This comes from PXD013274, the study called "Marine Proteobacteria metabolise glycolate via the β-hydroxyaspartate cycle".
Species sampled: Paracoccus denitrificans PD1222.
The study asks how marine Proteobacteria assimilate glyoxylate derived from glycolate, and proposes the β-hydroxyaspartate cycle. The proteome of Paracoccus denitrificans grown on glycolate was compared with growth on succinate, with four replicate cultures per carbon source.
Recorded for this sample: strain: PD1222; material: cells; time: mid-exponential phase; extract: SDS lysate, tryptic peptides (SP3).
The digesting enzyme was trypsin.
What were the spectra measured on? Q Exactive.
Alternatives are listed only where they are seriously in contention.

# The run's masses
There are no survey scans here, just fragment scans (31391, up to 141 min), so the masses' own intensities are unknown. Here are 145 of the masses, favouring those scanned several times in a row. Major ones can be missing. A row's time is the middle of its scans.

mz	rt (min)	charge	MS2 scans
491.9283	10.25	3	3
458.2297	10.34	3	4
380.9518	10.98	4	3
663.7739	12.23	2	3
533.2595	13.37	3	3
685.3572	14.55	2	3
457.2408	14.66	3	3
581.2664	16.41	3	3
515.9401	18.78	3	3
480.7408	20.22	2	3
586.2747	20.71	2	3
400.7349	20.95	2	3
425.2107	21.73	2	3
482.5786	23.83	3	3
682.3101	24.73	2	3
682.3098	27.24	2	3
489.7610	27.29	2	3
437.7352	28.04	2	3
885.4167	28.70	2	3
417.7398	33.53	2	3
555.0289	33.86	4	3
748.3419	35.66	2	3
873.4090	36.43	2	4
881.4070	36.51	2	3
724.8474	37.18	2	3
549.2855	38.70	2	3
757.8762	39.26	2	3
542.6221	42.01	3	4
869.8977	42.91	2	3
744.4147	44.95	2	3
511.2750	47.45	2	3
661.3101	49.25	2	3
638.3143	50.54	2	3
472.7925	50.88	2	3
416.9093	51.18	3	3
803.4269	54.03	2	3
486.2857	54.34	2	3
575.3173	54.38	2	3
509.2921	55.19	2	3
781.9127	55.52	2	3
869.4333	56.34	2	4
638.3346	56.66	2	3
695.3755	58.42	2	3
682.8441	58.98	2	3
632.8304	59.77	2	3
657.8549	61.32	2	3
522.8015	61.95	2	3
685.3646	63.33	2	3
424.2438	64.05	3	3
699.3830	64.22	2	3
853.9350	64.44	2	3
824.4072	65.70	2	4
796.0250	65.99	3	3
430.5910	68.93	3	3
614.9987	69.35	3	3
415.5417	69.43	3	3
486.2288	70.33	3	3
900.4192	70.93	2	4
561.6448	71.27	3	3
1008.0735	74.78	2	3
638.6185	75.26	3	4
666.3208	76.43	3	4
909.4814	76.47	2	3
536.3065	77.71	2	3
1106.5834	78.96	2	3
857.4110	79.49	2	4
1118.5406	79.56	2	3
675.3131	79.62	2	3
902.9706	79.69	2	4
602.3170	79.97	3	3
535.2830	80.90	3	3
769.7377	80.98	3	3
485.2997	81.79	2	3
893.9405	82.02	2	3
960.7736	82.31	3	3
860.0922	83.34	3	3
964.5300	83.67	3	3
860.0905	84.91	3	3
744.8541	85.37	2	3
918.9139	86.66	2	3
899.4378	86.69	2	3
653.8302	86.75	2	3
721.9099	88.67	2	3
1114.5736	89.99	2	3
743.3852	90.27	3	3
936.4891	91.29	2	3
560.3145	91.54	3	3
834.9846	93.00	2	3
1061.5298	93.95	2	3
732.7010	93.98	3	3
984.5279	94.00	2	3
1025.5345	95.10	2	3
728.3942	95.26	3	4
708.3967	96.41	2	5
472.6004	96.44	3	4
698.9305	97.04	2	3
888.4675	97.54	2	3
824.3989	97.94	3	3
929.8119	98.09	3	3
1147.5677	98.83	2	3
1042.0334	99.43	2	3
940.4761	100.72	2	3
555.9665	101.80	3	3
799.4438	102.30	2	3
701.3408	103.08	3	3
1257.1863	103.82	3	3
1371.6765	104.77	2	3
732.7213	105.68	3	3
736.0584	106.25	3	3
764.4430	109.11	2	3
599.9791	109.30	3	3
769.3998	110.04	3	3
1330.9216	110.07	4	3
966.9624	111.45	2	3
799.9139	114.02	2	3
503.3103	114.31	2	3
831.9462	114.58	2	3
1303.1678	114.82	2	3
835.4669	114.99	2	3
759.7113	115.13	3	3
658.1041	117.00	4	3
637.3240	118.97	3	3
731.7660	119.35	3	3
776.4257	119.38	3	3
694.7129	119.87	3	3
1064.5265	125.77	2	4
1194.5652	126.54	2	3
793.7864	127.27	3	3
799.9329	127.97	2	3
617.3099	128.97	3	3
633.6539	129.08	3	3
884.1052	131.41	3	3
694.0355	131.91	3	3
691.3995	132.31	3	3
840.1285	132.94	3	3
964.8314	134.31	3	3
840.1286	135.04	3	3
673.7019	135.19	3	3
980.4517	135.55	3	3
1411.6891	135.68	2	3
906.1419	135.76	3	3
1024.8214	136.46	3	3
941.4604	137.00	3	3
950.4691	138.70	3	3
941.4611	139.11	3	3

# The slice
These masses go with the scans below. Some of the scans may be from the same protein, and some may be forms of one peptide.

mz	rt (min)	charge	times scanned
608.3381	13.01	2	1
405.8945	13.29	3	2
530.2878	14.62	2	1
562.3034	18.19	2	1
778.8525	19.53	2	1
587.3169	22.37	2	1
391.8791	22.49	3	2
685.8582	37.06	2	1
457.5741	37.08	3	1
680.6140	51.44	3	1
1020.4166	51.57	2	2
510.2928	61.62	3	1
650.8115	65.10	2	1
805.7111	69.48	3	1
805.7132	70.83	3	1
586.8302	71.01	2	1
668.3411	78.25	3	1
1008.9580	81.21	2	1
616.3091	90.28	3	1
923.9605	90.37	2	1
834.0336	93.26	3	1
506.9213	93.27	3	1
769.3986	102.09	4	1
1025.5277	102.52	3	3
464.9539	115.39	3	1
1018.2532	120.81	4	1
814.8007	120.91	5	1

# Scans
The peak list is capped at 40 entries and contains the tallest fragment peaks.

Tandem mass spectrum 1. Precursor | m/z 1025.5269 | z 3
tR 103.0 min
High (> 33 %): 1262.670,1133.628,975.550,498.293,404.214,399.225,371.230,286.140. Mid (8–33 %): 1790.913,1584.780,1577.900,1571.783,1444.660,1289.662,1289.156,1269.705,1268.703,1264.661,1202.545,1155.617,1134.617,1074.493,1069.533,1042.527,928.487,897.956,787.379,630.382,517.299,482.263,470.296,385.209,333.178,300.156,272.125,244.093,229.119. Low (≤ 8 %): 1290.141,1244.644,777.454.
Ion assignments:
  229.12 internal DL
  244.09 internal DQ
  286.14 b3
  300.16 internal ADL
  333.18 y3
  371.23 a4
  399.23 b4
  404.21 y4
  470.30 a5
  498.29 b5
  517.30 y5
  630.38 y6
  777.45 y7
  897.96 b17-H2O++
  975.55 y9
  1133.63 y11
  1244.64 y12-H2O
  1262.67 y12
  1289.16 y24++
  1289.66 y24++ iso1
  1571.78 b15
  1790.91 y17
Interpretation: VADLVTTFQTHATADQIEGTPTFIIAGEK
How sure: 90%

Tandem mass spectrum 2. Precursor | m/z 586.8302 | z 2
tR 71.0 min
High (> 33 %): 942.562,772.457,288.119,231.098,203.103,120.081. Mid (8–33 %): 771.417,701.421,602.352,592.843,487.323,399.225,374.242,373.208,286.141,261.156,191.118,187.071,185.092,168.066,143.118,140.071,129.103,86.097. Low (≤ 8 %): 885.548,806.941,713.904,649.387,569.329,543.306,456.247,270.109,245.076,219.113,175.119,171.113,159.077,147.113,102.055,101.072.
Ion assignments:
  86.10 immonium L/I
  102.06 immonium E
  129.10 y1-H2O
  143.12 internal GL-CO
  147.11 y1
  159.08 internal EG-CO
  171.11 internal GL
  187.07 internal EG
  203.10 a2
  231.10 b2
  261.16 y2
  270.11 b3-H2O
  286.14 internal AVD
  288.12 b3
  374.24 y3
  399.23 internal LAVD
  456.25 internal DLLN
  487.32 y4
  602.35 y5
  701.42 y6
  772.46 y7
  885.55 y8
  942.56 y9
Interpretation: TEGLAVDLLNK
How sure: 99%

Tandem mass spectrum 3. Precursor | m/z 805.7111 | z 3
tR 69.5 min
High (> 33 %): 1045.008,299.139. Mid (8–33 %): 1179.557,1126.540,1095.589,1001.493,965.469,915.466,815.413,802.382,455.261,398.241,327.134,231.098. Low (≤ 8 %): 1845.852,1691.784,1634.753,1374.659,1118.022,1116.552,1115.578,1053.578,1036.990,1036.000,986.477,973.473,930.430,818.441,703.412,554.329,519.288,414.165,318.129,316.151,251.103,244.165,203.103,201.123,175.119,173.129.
Ion assignments:
  173.13 internal LS-CO
  201.12 internal LS
  244.17 y2
  251.10 internal YS
  299.14 a2
  327.13 b2
  398.24 y4
  414.17 b3
  455.26 y5
  554.33 y6
  815.41 y8
  915.47 y17++
  930.43 y9
  1001.49 y19++
  1036.00 y20-H2O++
  1045.01 y20++
  1118.02 y21-NH3++
  1126.54 y21++
  1374.66 y13
Interpretation: YYSGDGLERPLSFDC(+57.02)TVGPGPK
How sure: 90%

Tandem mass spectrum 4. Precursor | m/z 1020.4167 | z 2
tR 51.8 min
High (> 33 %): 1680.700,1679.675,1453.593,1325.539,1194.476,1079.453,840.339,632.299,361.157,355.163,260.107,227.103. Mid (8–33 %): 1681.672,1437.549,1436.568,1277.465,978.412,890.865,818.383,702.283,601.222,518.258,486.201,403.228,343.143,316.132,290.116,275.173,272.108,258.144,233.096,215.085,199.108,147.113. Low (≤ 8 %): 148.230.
Ion assignments:
  147.11 y1
  199.11 internal TP
  215.09 internal MT-H2O
  227.10 internal PE
  233.10 internal MT
  258.14 y2-NH3
  260.11 b3
  272.11 internal GMT-H2O
  275.17 y2
  290.12 internal GMT
  343.14 b4-H2O
  355.16 internal PEQ
  361.16 b4
  403.23 y3
  486.20 internal PEQM
  518.26 y4
  632.30 y5
  818.38 y6
  840.34 y13++
  890.87 y14++
  978.41 y7
  1079.45 y8
  1194.48 y9
  1325.54 y10
  1436.57 y11-NH3
  1453.59 y11
  1679.68 y13
Interpretation: AGMTPEQMDTC(+57.02)WNDQQK
How sure: 99%

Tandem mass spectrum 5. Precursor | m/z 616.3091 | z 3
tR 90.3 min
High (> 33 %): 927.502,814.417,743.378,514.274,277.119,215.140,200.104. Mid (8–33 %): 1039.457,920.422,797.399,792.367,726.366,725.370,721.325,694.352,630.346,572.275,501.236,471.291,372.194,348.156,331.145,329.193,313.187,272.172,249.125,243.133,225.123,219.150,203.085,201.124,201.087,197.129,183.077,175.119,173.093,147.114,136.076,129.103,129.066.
Ion assignments:
  173.09 internal EA-CO
  175.12 y1
  183.08 internal EA-H2O
  200.10 internal AQ
  201.09 internal EA
  203.09 internal AM
  215.14 a2
  225.12 b2-H2O
  243.13 b2
  249.13 y5-NH3++
  272.17 y2
  277.12 internal FE
  313.19 internal AQI
  329.19 y3
  331.15 internal MAQ
  348.16 internal FEA
  372.19 y7++
  501.24 b4-H2O
  514.27 y5
  572.28 b5-H2O
  721.33 b6
  725.37 y7-H2O
  743.38 y7
  792.37 b7
  797.40 y8-NH3
  814.42 y8
  920.42 b8
  927.50 y9
Interpretation: ELFEAMAQIAQTGQGPR
How sure: 99%

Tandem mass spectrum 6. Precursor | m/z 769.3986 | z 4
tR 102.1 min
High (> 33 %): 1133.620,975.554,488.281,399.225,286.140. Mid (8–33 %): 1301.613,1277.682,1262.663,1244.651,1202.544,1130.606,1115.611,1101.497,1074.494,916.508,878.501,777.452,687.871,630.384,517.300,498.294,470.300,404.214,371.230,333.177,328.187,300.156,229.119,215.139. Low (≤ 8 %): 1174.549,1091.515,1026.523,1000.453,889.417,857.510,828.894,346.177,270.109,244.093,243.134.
Same neutral mass as scan 1, in a different charge state. The peaks in common include that scan's y3, y4, y5, y6, y7, y9, y11 and y12.
Ion assignments:
  215.14 internal IE-CO
  229.12 internal DL
  243.13 internal IE
  244.09 internal DQ
  286.14 b3
  300.16 internal ADL
  328.19 internal DLV
  333.18 y3
  346.18 internal PTF
  371.23 a4
  399.23 b4
  404.21 y4
  470.30 a5
  488.28 y9++
  498.29 b5
  517.30 y5
  630.38 y6
  777.45 y7
  878.50 y8
  975.55 y9
  1115.61 y11-H2O
  1133.62 y11
  1244.65 y12-H2O
  1262.66 y12
Interpretation: VADLVTTFQTHATADQIEGTPTFIIAGEK
How sure: 90%

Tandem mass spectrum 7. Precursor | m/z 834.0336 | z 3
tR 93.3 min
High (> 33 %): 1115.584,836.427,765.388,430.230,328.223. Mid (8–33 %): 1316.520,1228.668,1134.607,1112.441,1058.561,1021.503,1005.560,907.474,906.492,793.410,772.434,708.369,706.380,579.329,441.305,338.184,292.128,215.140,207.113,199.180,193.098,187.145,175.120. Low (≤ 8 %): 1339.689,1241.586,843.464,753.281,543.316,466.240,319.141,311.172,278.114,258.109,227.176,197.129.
Ion assignments:
  175.12 y1
  207.11 a2
  258.11 internal GAE
  292.13 b3
  338.18 y2
  466.24 y3
  579.33 y4
  708.37 y5
  753.28 b7
  765.39 y6
  836.43 y7
  907.47 y8
  1021.50 y9
  1112.44 b10
  1241.59 y11
  1316.52 b12
Interpretation: AYGAEC(+57.02)TPDFFGYNAAGELQYR
How sure: 99%
Another precursor seems to contribute: LTNGFEVISYIPGEK [z=2] - b2 215.14, y4 430.23, y5 543.32, y6 706.38, y7 793.41, y8 906.49, y9 1005.56, y10 1134.61

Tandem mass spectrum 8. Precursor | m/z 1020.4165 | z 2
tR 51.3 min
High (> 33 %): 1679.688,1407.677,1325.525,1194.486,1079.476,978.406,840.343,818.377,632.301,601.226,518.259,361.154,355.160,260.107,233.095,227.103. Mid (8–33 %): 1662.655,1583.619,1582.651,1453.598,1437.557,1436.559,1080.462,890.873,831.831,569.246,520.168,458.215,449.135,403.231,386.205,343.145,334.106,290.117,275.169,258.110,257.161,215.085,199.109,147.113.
Same precursor as scan 4. Recurring here: scan 4's y7, y8, y9, y10, y11, y13, y13++ and y14++.
Ion assignments:
  147.11 y1
  199.11 internal TP
  215.09 internal MT-H2O
  227.10 internal PE
  233.10 internal MT
  257.16 y2-H2O
  258.11 internal EQ
  260.11 b3
  275.17 y2
  290.12 internal GMT
  343.15 b4-H2O
  355.16 internal PEQ
  361.15 b4
  386.21 y3-NH3
  403.23 y3
  458.22 b5
  518.26 y4
  569.25 b6-H2O
  601.23 internal PEQMD
  632.30 y5
  818.38 y6
  831.83 y13-NH3++
  840.34 y13++
  890.87 y14++
  978.41 y7
  1079.48 y8
  1194.49 y9
  1325.53 y10
  1436.56 y11-NH3
  1437.56 y11-NH3 iso1
  1453.60 y11
  1582.65 y12
  1662.66 y13-NH3
  1679.69 y13
Interpretation: AGMTPEQMDTC(+57.02)WNDQQK
How sure: 99%

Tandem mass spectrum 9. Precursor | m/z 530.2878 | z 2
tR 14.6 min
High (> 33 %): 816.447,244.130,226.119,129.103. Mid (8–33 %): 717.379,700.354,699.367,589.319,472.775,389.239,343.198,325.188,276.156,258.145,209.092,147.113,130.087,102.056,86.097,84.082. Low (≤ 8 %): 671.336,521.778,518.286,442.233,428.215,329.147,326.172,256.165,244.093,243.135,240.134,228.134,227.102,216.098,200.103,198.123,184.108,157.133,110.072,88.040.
Ion assignments:
  84.08 immonium K-NH3
  86.10 immonium L/I
  88.04 a1
  102.06 immonium E
  129.10 y1-H2O
  130.09 y1-NH3
  147.11 y1
  200.10 internal QA
  226.12 b2-H2O
  227.10 b2-NH3
  228.13 internal VQ
  243.14 internal EI
  244.13 b2
  258.15 y2-H2O
  276.16 y2
  325.19 b3-H2O
  326.17 b3-NH3
  329.15 internal QAE
  343.20 b3
  389.24 y3
  428.22 internal VQAE
  442.23 internal QAEI
  472.78 y8++
  518.29 y4
  521.78 p-NH3++
  589.32 y5
  671.34 b6
  699.37 y6-H2O
  700.35 y6-NH3
  717.38 y6
  816.45 y7
Interpretation: DKVQAEIEK
How sure: 99%

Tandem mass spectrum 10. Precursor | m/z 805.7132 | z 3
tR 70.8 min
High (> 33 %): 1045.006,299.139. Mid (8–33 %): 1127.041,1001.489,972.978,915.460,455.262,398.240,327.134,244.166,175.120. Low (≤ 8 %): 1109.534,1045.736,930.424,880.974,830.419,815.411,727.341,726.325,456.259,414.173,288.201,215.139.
The same precursor as scan 3. The peaks in common include scan 3's b2, y2, y4, y5, y8, y17++, y19++ and y20++.
Ion assignments:
  244.17 y2
  299.14 a2
  327.13 b2
  398.24 y4
  455.26 y5
  456.26 internal GLER
  815.41 y8
  830.42 y15++
  915.46 y17++
  972.98 y18++
  1001.49 y19++
  1045.01 y20++
Interpretation: YYSGDGLERPLSFDC(+57.02)TVGPGPK
How sure: 90%

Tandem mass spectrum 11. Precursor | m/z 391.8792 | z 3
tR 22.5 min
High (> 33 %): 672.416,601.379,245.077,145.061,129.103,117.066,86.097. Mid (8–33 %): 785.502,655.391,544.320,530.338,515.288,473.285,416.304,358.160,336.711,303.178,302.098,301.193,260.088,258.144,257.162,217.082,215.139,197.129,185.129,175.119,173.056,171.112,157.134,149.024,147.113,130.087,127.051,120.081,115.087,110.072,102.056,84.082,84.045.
Ion assignments:
  84.05 immonium E-H2O
  84.08 immonium K-NH3
  86.10 immonium L/I
  102.06 immonium E
  117.07 a2
  127.05 b2-H2O
  129.10 y1-H2O
  130.09 y1-NH3
  145.06 b2
  147.11 y1
  157.13 internal IA-CO
  173.06 internal GD
  185.13 internal IA
  217.08 internal DE-CO
  245.08 internal DE
  257.16 y4-NH3++
  260.09 b3
  301.19 y5++
  302.10 internal GDE
  336.71 y6++
  358.16 internal DEI
  515.29 y9++
  530.34 y4
  601.38 y5
  655.39 y6-NH3
  672.42 y6
  785.50 y7
Interpretation: SGDEIAANLRK
How sure: 99%

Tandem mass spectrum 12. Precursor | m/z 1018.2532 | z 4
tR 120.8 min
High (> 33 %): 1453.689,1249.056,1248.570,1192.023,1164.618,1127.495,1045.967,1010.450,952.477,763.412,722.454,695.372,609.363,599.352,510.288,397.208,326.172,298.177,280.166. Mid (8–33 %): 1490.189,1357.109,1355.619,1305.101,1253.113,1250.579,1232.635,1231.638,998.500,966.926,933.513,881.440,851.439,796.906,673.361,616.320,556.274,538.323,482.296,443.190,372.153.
Ion assignments:
  280.17 internal PVT-H2O
  298.18 internal PVT
  326.17 internal LPD
  372.15 internal GQAD
  397.21 internal PDIA
  538.32 b5
  599.35 y5
  609.36 b6
  722.45 b7
  851.44 y7
  966.93 y16++
  998.50 y8
  1010.45 y17++
  1045.97 y18++
  1127.50 y19++
  1164.62 b12
  1192.02 y20++
  1248.57 y21++
  1305.10 y22++
  1355.62 y23++
  1453.69 y25++
Interpretation: VLPDIALGQADAPVTIIEYASFTC(+57.02)SHC(+57.02)AAFHDQNLPK
How sure: 90%

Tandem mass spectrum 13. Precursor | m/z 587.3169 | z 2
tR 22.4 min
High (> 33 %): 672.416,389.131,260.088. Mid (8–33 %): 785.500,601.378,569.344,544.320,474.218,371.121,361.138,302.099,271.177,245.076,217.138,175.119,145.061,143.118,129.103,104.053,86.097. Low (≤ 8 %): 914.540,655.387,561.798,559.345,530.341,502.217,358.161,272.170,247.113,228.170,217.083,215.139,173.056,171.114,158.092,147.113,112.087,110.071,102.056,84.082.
The same neutral mass as scan 11, at another charge and at about the same time. Recurring here: that scan's b2, b3, y1, y4, y5, y6 and y7.
Ion assignments:
  84.08 immonium K-NH3
  86.10 immonium L/I
  102.06 immonium E
  112.09 immonium R-NH3
  129.10 y1-H2O
  145.06 b2
  147.11 y1
  173.06 internal GD
  217.08 internal DE-CO
  245.08 internal DE
  260.09 b3
  302.10 internal GDE
  358.16 internal DEI
  361.14 a4
  371.12 b4-H2O
  389.13 b4
  474.22 a5
  502.22 b5
  530.34 y4
  601.38 y5
  655.39 y6-NH3
  672.42 y6
  785.50 y7
  914.54 y8
Interpretation: SGDEIAANLRK
How sure: 99%

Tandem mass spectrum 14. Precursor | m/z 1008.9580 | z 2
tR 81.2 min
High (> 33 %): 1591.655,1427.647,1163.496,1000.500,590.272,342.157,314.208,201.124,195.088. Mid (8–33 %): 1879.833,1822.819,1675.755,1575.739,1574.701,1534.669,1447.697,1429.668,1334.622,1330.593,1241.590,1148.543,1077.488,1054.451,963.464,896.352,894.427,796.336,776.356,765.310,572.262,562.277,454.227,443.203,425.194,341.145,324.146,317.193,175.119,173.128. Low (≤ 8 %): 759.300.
Ion assignments:
  175.12 y1
  195.09 b2
  317.19 y3
  324.15 b3-H2O
  342.16 b3
  425.19 b4-H2O
  443.20 b4
  562.28 a5
  572.26 b5-H2O
  590.27 b5
  776.36 y7
  963.46 b8
  1054.45 y9
  1330.59 y11
  1427.65 y12
  1574.70 y13
  1675.76 y14
  1822.82 y15
  1879.83 y16
Interpretation: HGFTFPYLYDESQDAAR
How sure: 99%

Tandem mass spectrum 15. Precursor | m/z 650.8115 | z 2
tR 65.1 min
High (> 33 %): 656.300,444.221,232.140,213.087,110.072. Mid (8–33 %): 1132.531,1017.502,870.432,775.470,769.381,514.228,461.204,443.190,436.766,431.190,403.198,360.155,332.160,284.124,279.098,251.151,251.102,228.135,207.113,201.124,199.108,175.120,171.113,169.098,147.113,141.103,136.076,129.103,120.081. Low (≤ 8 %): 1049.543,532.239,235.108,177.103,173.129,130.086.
Ion assignments:
  120.08 immonium F
  141.10 a2
  169.10 b2
  175.12 y1
  213.09 internal PD
  232.14 y2
  284.12 b3
  360.16 internal PDF
  403.20 a4
  431.19 b4
  444.22 y4
  461.20 internal PDFT
  514.23 b5-H2O
  532.24 b5
  656.30 y6
  769.38 y7
  870.43 y8
  1017.50 y9
  1132.53 y10
Interpretation: APDFTLPDPDGR
How sure: 99%

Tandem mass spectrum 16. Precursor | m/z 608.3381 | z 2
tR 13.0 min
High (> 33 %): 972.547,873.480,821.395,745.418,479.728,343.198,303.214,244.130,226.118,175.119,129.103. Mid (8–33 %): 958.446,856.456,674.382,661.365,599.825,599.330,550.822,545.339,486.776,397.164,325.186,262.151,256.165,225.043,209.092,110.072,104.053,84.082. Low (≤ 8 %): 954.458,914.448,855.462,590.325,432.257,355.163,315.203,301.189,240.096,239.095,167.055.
Compared with scan 9, the neutral mass is about 156.10 Da heavier. Recurring here: scan 9's b2 and b3. Moved by the same mass: scan 9's y1 to 303.21 (y2 here), y2 to 432.26 (y3 here), y3 to 545.34 (y4 here), y4 to 674.38 (y5 here), y5 to 745.42 (y6 here).
Ion assignments:
  84.08 immonium K-NH3
  175.12 y1
  226.12 b2-H2O
  244.13 b2
  303.21 y2
  315.20 a3
  325.19 b3-H2O
  343.20 b3
  432.26 y3
  486.78 y8++
  545.34 y4
  550.82 y9++
  599.33 p-H2O++
  599.83 p-NH3++
  674.38 y5
  745.42 y6
  855.46 y7-H2O
  856.46 y7-NH3
  873.48 y7
  972.55 y8
Interpretation: DKVQAEIEKR
How sure: 99%

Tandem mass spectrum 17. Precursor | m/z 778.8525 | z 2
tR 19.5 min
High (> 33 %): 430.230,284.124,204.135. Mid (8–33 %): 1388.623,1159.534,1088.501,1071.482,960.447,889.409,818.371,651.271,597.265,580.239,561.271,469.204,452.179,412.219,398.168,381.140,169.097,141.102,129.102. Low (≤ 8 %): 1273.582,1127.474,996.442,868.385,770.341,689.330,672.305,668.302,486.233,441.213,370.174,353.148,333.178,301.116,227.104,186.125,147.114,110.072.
Ion assignments:
  129.10 y1-H2O
  141.10 a2
  147.11 y1
  169.10 b2
  186.13 y2-H2O
  204.14 y2
  227.10 internal PE
  284.12 b3
  301.12 internal ADN
  333.18 y3
  370.17 a4
  381.14 b4-NH3
  398.17 b4
  412.22 y4-H2O
  430.23 y4
  441.21 a5
  452.18 b5-NH3
  469.20 b5
  561.27 y5
  580.24 b6-NH3
  597.27 b6
  651.27 b7-NH3
  668.30 b7
  672.31 y6-NH3
  689.33 y6
  770.34 p-NH3++
  818.37 y7
  868.39 b9
  889.41 y8
  960.45 y9
  996.44 b10
  1071.48 y10-NH3
  1088.50 y10
  1127.47 b11
  1159.53 y11
  1273.58 y12
  1388.62 y13
Interpretation: PADNAQAAEQMPEGK
How sure: 99%

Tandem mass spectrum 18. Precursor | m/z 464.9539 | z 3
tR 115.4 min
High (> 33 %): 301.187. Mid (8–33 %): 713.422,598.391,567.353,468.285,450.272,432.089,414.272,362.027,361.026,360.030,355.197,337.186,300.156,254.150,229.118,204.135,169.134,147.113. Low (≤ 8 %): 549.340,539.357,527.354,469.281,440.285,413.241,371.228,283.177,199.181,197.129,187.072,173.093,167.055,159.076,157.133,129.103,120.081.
Ion assignments:
  129.10 y1-H2O
  147.11 y1
  159.08 internal GT
  169.13 a2
  187.07 internal DA
  197.13 b2
  204.14 y2
  229.12 internal LD
  254.15 b3
  283.18 y3-H2O
  300.16 internal LDA
  301.19 y3
  337.19 b4-H2O
  355.20 b4
  371.23 internal VGTL
  413.24 internal LDAL
  414.27 y4
  440.29 a5
  450.27 b5-H2O
  468.29 b5
  527.35 y5
  539.36 a6
  549.34 b6-H2O
  567.35 b6
  598.39 y6
  713.42 y7
Interpretation: PVGTLVLDALLPGK
How sure: 90%

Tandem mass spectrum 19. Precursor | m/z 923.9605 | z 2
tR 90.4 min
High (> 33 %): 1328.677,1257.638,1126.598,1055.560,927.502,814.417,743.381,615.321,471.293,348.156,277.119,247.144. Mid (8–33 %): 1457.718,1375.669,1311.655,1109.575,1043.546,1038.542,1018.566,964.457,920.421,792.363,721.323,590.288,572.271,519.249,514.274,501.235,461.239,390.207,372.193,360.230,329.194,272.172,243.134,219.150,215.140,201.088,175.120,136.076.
The same neutral mass as scan 5, at another charge and at about the same time. The peaks in common include scan 5's b8, y1, y2, y3, y5, y7, y8 and y9.
Ion assignments:
  175.12 y1
  201.09 internal EA
  215.14 a2
  243.13 b2
  272.17 y2
  277.12 internal FE
  329.19 y3
  348.16 internal FEA
  372.19 b3-H2O
  390.21 b3
  461.24 internal LFEA
  501.24 b4-H2O
  514.27 y5
  519.25 b4
  572.27 b5-H2O
  590.29 b5
  615.32 y6
  721.32 b6
  743.38 y7
  792.36 b7
  814.42 y8
  920.42 b8
  927.50 y9
  1038.54 y10-NH3
  1055.56 y10
  1109.58 y11-NH3
  1126.60 y11
  1257.64 y12
  1311.66 y13-NH3
  1328.68 y13
  1457.72 y14
Interpretation: ELFEAMAQIAQTGQGPR
How sure: 99%

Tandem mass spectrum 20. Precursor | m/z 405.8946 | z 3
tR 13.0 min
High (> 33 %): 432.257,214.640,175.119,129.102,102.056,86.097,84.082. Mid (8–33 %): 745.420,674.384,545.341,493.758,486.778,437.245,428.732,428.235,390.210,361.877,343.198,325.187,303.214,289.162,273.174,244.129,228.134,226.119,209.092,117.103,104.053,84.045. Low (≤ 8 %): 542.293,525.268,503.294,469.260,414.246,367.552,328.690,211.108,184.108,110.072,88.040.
Same neutral mass as scan 16, in a different charge state and at about the same time. Shared peaks include scan 16's b3, y1, y2, y3, y4, y5, y6 and y8++.
Ion assignments:
  84.05 immonium E-H2O
  84.08 immonium K-NH3
  86.10 immonium L/I
  88.04 a1
  102.06 immonium E
  175.12 y1
  226.12 b2-H2O
  228.13 internal VQ
  244.13 b2
  273.17 y4++
  303.21 y2
  325.19 b3-H2O
  328.69 y5-H2O++
  343.20 b3
  367.55 y9+++
  414.25 y3-H2O
  428.24 y7-H2O++
  428.73 y7-NH3++
  432.26 y3
  437.25 y7++
  486.78 y8++
  525.27 b5-NH3
  542.29 b5
  545.34 y4
  674.38 y5
  745.42 y6
Interpretation: DKVQAEIEKR
How sure: 99%

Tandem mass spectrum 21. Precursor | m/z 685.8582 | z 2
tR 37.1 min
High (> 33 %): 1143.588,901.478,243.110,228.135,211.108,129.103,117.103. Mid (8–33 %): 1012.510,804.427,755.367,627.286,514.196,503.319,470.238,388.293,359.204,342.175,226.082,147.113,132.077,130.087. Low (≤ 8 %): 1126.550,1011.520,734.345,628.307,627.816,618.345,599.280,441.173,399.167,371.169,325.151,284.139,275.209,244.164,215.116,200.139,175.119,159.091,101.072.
Ion assignments:
  101.07 immonium Q
  129.10 y1-H2O
  130.09 y1-NH3
  147.11 y1
  159.09 immonium W
  200.14 a2
  211.11 b2-NH3
  215.12 internal QN-CO
  228.14 b2
  243.11 internal QN
  275.21 y2
  284.14 internal PW
  325.15 b3-NH3
  342.18 b3
  371.17 internal QNQ
  388.29 y3
  399.17 internal PWD
  470.24 b4
  503.32 y4
  514.20 internal PWDD
  618.35 y5
  627.82 y10-NH3++
  804.43 y6
  901.48 y7
  1011.52 y8-H2O
  1012.51 y8-NH3
  1126.55 y9-NH3
  1143.59 y9
Interpretation: VQNQPWDDLKK
How sure: 99%

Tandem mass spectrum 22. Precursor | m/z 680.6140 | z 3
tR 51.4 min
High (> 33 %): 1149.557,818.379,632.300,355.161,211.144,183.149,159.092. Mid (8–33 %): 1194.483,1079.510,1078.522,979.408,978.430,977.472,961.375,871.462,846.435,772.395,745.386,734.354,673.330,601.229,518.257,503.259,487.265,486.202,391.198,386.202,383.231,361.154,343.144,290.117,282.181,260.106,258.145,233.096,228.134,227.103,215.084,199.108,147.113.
The same neutral mass as scan 4, in a different charge state and at about the same time. The peaks in common include that scan's b3, b4, y1, y4, y5, y6 and y9.
Ion assignments:
  147.11 y1
  159.09 immonium W
  258.15 y2-NH3
  260.11 b3
  290.12 internal GMT
  343.14 b4-H2O
  355.16 internal PEQ
  361.15 b4
  386.20 y3-NH3
  486.20 internal PEQM
  518.26 y4
  601.23 internal PEQMD
  632.30 y5
  818.38 y6
  961.38 b9
  1194.48 y9
Interpretation: AGMTPEQMDTC(+57.02)WNDQQK
How sure: 99%

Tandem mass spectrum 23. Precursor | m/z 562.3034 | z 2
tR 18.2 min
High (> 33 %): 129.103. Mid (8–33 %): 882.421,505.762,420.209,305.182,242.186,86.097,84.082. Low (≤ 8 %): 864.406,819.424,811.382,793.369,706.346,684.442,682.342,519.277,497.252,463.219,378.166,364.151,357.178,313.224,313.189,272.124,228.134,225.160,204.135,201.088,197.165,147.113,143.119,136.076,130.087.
Ion assignments:
  84.08 immonium K-NH3
  86.10 immonium L/I
  129.10 y1-H2O
  130.09 y1-NH3
  136.08 immonium Y
  147.11 y1
  201.09 internal AE
  204.14 y2
  225.16 b2-NH3
  242.19 b2
  305.18 y3
  313.22 b3
  364.15 internal AEY
  378.17 internal YVD
  420.21 y4
  463.22 internal AEYV
  497.25 y9-NH3++
  505.76 y9++
  519.28 y5
  682.34 y6
  793.37 y7-H2O
  811.38 y7
  819.42 b7
  864.41 y8-H2O
  882.42 y8
Interpretation: LKAEYVDTGK
How sure: 99%

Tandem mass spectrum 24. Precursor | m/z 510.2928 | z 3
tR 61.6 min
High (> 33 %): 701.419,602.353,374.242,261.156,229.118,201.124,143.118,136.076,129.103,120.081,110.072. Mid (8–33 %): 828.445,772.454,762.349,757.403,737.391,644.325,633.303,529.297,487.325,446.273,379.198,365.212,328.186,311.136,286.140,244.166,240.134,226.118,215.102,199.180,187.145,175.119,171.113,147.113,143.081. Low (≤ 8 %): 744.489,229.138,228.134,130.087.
Compared with scan 2, this peptide measures about 356.21 Da heavier. Shared peaks include scan 2's y1, y2, y3, y4, y5, y6 and y7. Shifted by that mass: scan 2's b3 to 644.33 (b6 here).
Ion assignments:
  129.10 y1-H2O
  130.09 y1-NH3
  143.12 internal GL-CO
  147.11 y1
  171.11 internal GL
  201.12 a2
  215.10 internal VD
  228.13 internal LN
  229.12 b2
  244.17 y4++
  261.16 y2
  286.14 internal AVD
  328.19 internal VDL
  374.24 y3
  487.33 y4
  602.35 y5
  644.33 b6
  701.42 y6
  757.40 b7
  772.45 y7
  828.45 b8
Interpretation: VEKTEGLAVDLLNK
How sure: 99%

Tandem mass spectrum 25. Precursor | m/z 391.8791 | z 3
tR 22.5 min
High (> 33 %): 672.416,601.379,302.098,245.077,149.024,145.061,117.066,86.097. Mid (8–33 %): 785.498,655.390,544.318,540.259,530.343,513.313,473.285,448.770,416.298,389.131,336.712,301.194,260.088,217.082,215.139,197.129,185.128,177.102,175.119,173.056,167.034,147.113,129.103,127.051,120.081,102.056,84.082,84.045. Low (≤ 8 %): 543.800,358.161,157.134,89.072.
Same precursor as scan 11 and at about the same time. Recurring here: that scan's b3, y1, y4, y5, y5++, y6, y6++ and y7.
Ion assignments:
  84.05 immonium E-H2O
  84.08 immonium K-NH3
  86.10 immonium L/I
  102.06 immonium E
  117.07 a2
  127.05 b2-H2O
  129.10 y1-H2O
  145.06 b2
  147.11 y1
  157.13 internal IA-CO
  173.06 internal GD
  185.13 internal IA
  217.08 internal DE-CO
  245.08 internal DE
  260.09 b3
  301.19 y5++
  302.10 internal GDE
  336.71 y6++
  358.16 internal DEI
  389.13 b4
  416.30 y3
  448.77 y8-H2O++
  513.31 y4-NH3
  530.34 y4
  543.80 y10++
  601.38 y5
  655.39 y6-NH3
  672.42 y6
  785.50 y7
Interpretation: SGDEIAANLRK
How sure: 99%

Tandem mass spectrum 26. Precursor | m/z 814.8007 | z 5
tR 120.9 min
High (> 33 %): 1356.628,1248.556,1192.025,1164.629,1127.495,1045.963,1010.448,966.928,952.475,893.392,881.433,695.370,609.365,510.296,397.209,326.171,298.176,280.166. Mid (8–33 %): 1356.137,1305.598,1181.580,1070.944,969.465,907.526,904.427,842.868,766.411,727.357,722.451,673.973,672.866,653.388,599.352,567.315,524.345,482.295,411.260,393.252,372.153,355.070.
Same neutral mass as scan 12, at another charge and at about the same time. Shared peaks include that scan's b12, y5, y16++, y17++, y18++, y19++, y20++ and y21++.
Ion assignments:
  280.17 internal PVT-H2O
  298.18 internal PVT
  326.17 internal LPD
  372.15 internal GQAD
  397.21 internal PDIA
  411.26 internal PVTI
  510.30 internal PDIAL
  524.35 internal PVTII
  567.32 internal PDIALG
  599.35 y5
  609.37 b6
  653.39 internal PVTIIE
  673.97 y17+++
  722.45 b7
  842.87 y14++
  893.39 y15++
  907.53 b9
  966.93 y16++
  969.47 y25+++
  1010.45 y17++
  1045.96 y18++
  1127.50 y19++
  1164.63 b12
  1192.03 y20++
  1248.56 y21++
Interpretation: VLPDIALGQADAPVTIIEYASFTC(+57.02)SHC(+57.02)AAFHDQNLPK
How sure: 90%

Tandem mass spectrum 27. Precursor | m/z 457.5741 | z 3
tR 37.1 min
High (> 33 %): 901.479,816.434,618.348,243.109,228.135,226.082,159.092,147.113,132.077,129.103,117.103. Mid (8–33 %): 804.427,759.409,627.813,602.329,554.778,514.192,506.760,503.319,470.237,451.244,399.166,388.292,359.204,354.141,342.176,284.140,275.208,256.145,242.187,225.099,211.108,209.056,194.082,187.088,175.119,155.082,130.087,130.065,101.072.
Same neutral mass as scan 21, at another charge and at about the same time. Shared peaks include scan 21's b4, y1, y2, y3, y4, y5, y6 and y7.
Ion assignments:
  101.07 immonium Q
  129.10 y1-H2O
  130.09 y1-NH3
  147.11 y1
  159.09 immonium W
  211.11 b2-NH3
  228.14 b2
  242.19 internal LK
  243.11 internal QN
  256.15 internal PW-CO
  275.21 y2
  284.14 internal PW
  342.18 b3
  388.29 y3
  399.17 internal PWD
  451.24 y7++
  470.24 b4
  503.32 y4
  506.76 y8-NH3++
  514.19 internal PWDD
  618.35 y5
  627.81 y10-NH3++
  804.43 y6
  901.48 y7
Interpretation: VQNQPWDDLKK
How sure: 99%

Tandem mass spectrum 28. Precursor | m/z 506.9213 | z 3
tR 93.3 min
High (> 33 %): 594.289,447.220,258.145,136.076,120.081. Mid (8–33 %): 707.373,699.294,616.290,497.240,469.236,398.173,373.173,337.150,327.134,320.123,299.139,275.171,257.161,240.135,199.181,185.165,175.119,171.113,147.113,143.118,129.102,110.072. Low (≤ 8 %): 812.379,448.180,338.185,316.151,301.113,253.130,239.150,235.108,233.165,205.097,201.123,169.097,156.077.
Ion assignments:
  120.08 immonium F
  129.10 y1-H2O
  136.08 immonium Y
  143.12 internal AV-CO
  147.11 y1
  171.11 internal AV
  205.10 internal FG
  235.11 internal YA
  257.16 y2-H2O
  258.15 y2-NH3
  275.17 y2
  299.14 a2
  301.11 internal GDQ
  316.15 internal SDL
  320.12 internal FGD
  327.13 b2
  373.17 y3-NH3
  398.17 b3
  447.22 y4
  448.18 internal FGDQ
  497.24 b4
  594.29 y5
  699.29 b6
  707.37 y6
  812.38 b7
Interpretation: YYAVSDLIFGDQK
How sure: 99%

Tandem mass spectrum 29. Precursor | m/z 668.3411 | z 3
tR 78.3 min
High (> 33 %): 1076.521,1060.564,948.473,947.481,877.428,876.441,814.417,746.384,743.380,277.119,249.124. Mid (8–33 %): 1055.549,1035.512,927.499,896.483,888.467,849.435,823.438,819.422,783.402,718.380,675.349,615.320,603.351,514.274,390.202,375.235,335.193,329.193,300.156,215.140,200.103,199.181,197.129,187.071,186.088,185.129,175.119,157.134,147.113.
Compared with scan 19, this peptide measures about 156.10 Da heavier. Recurring here: that scan's y1, y3, y5, y6, y7, y8 and y9. Shifted by that mass: scan 19's b4 to 675.35 (b5 here), b5 to 746.38 (b6 here), b6 to 877.43 (b7 here), b8 to 1076.52 (b9 here).
Ion assignments:
  157.13 internal IA-CO
  175.12 y1
  185.13 internal IA
  186.09 internal GQ
  200.10 internal AQ
  329.19 y3
  514.27 y5
  615.32 y6
  675.35 b5
  743.38 y7
  746.38 b6
  814.42 y8
  849.44 a7
  877.43 b7
  927.50 y9
  1076.52 b9
Interpretation: RELFEAMAQIAQTGQGPR
How sure: 99%
Another precursor seems to contribute: FELAGTDLDISR [z=2] - b2 277.12, y3 375.24, b3 390.20, y5 603.35, y7 819.42, y8 876.44, y9 947.48, y10 1060.56

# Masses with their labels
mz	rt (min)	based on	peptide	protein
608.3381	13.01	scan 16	DKVQAEIEKR	Parvulin-like PPIase (A1B591)
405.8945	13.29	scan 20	DKVQAEIEKR	Parvulin-like PPIase (A1B591)
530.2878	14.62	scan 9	DKVQAEIEK	Parvulin-like PPIase (A1B591)
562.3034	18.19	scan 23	LKAEYVDTGK	DSBA oxidoreductase (A1B3U3)
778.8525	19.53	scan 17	PADNAQAAEQMPEGK	DSBA oxidoreductase (A1B3U3)
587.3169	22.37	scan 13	SGDEIAANLRK	DSBA oxidoreductase (A1B3U3)
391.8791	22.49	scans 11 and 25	SGDEIAANLRK	DSBA oxidoreductase (A1B3U3)
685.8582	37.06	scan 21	VQNQPWDDLKK	DSBA oxidoreductase (A1B3U3)
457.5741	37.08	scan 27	VQNQPWDDLKK	DSBA oxidoreductase (A1B3U3)
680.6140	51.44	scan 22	AGMTPEQMDTC(+57.02)WNDQQK	DSBA oxidoreductase (A1B3U3)
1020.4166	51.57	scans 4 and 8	AGMTPEQMDTC(+57.02)WNDQQK	DSBA oxidoreductase (A1B3U3)
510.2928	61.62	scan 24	VEKTEGLAVDLLNK	Parvulin-like PPIase (A1B591)
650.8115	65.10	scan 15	APDFTLPDPDGR	Redoxin domain protein (A1B994)
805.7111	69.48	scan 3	YYSGDGLERPLSFDC(+57.02)TVGPGPK	YjbF family lipoprotein (A1B9K5)
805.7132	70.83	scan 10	YYSGDGLERPLSFDC(+57.02)TVGPGPK	YjbF family lipoprotein (A1B9K5)
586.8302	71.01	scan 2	TEGLAVDLLNK	Parvulin-like PPIase (A1B591)
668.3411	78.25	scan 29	RELFEAMAQIAQTGQGPR	Redoxin domain protein (A1B994)
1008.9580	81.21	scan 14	HGFTFPYLYDESQDAAR	Redoxin domain protein (A1B994)
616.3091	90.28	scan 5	ELFEAMAQIAQTGQGPR	Redoxin domain protein (A1B994)
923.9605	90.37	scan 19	ELFEAMAQIAQTGQGPR	Redoxin domain protein (A1B994)
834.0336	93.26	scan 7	AYGAEC(+57.02)TPDFFGYNAAGELQYR	Redoxin domain protein (A1B994)
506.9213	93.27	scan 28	YYAVSDLIFGDQK	DSBA oxidoreductase (A1B3U3)
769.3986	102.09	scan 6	VADLVTTFQTHATADQIEGTPTFIIAGEK	DSBA oxidoreductase (A1B3U3)
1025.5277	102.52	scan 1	VADLVTTFQTHATADQIEGTPTFIIAGEK	DSBA oxidoreductase (A1B3U3)
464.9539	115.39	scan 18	PVGTLVLDALLPGK	ferredoxin--NADP(+) reductase (A1AZS6)
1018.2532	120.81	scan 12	VLPDIALGQADAPVTIIEYASFTC(+57.02)SHC(+57.02)AAFHDQNLPK	DSBA oxidoreductase (A1B3U3)
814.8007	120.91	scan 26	VLPDIALGQADAPVTIIEYASFTC(+57.02)SHC(+57.02)AAFHDQNLPK	DSBA oxidoreductase (A1B3U3)

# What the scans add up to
- Scans 1, 4, 6, 8, 11, 12, 13, 17, 21, 22, 23, 25, 26, 27 and 28: 8 peptides of DSBA oxidoreductase (Pden_2095, A1B3U3). These scans cover residues 30-91, 120-132, 139-149 and 154-210 of its 223 residues.
- Scans 2, 9, 16, 20 and 24: 4 peptides of Parvulin-like PPIase (Pden_2598, A1B591). These scans cover residues 245-254 and 260-273 of its 279 residues.
- Scans 5, 7, 14, 15, 19 and 29: 5 peptides of Redoxin domain protein (Pden_4022, A1B994). These scans cover residues 14-25, 97-135 and 152-169 of its 183 residues.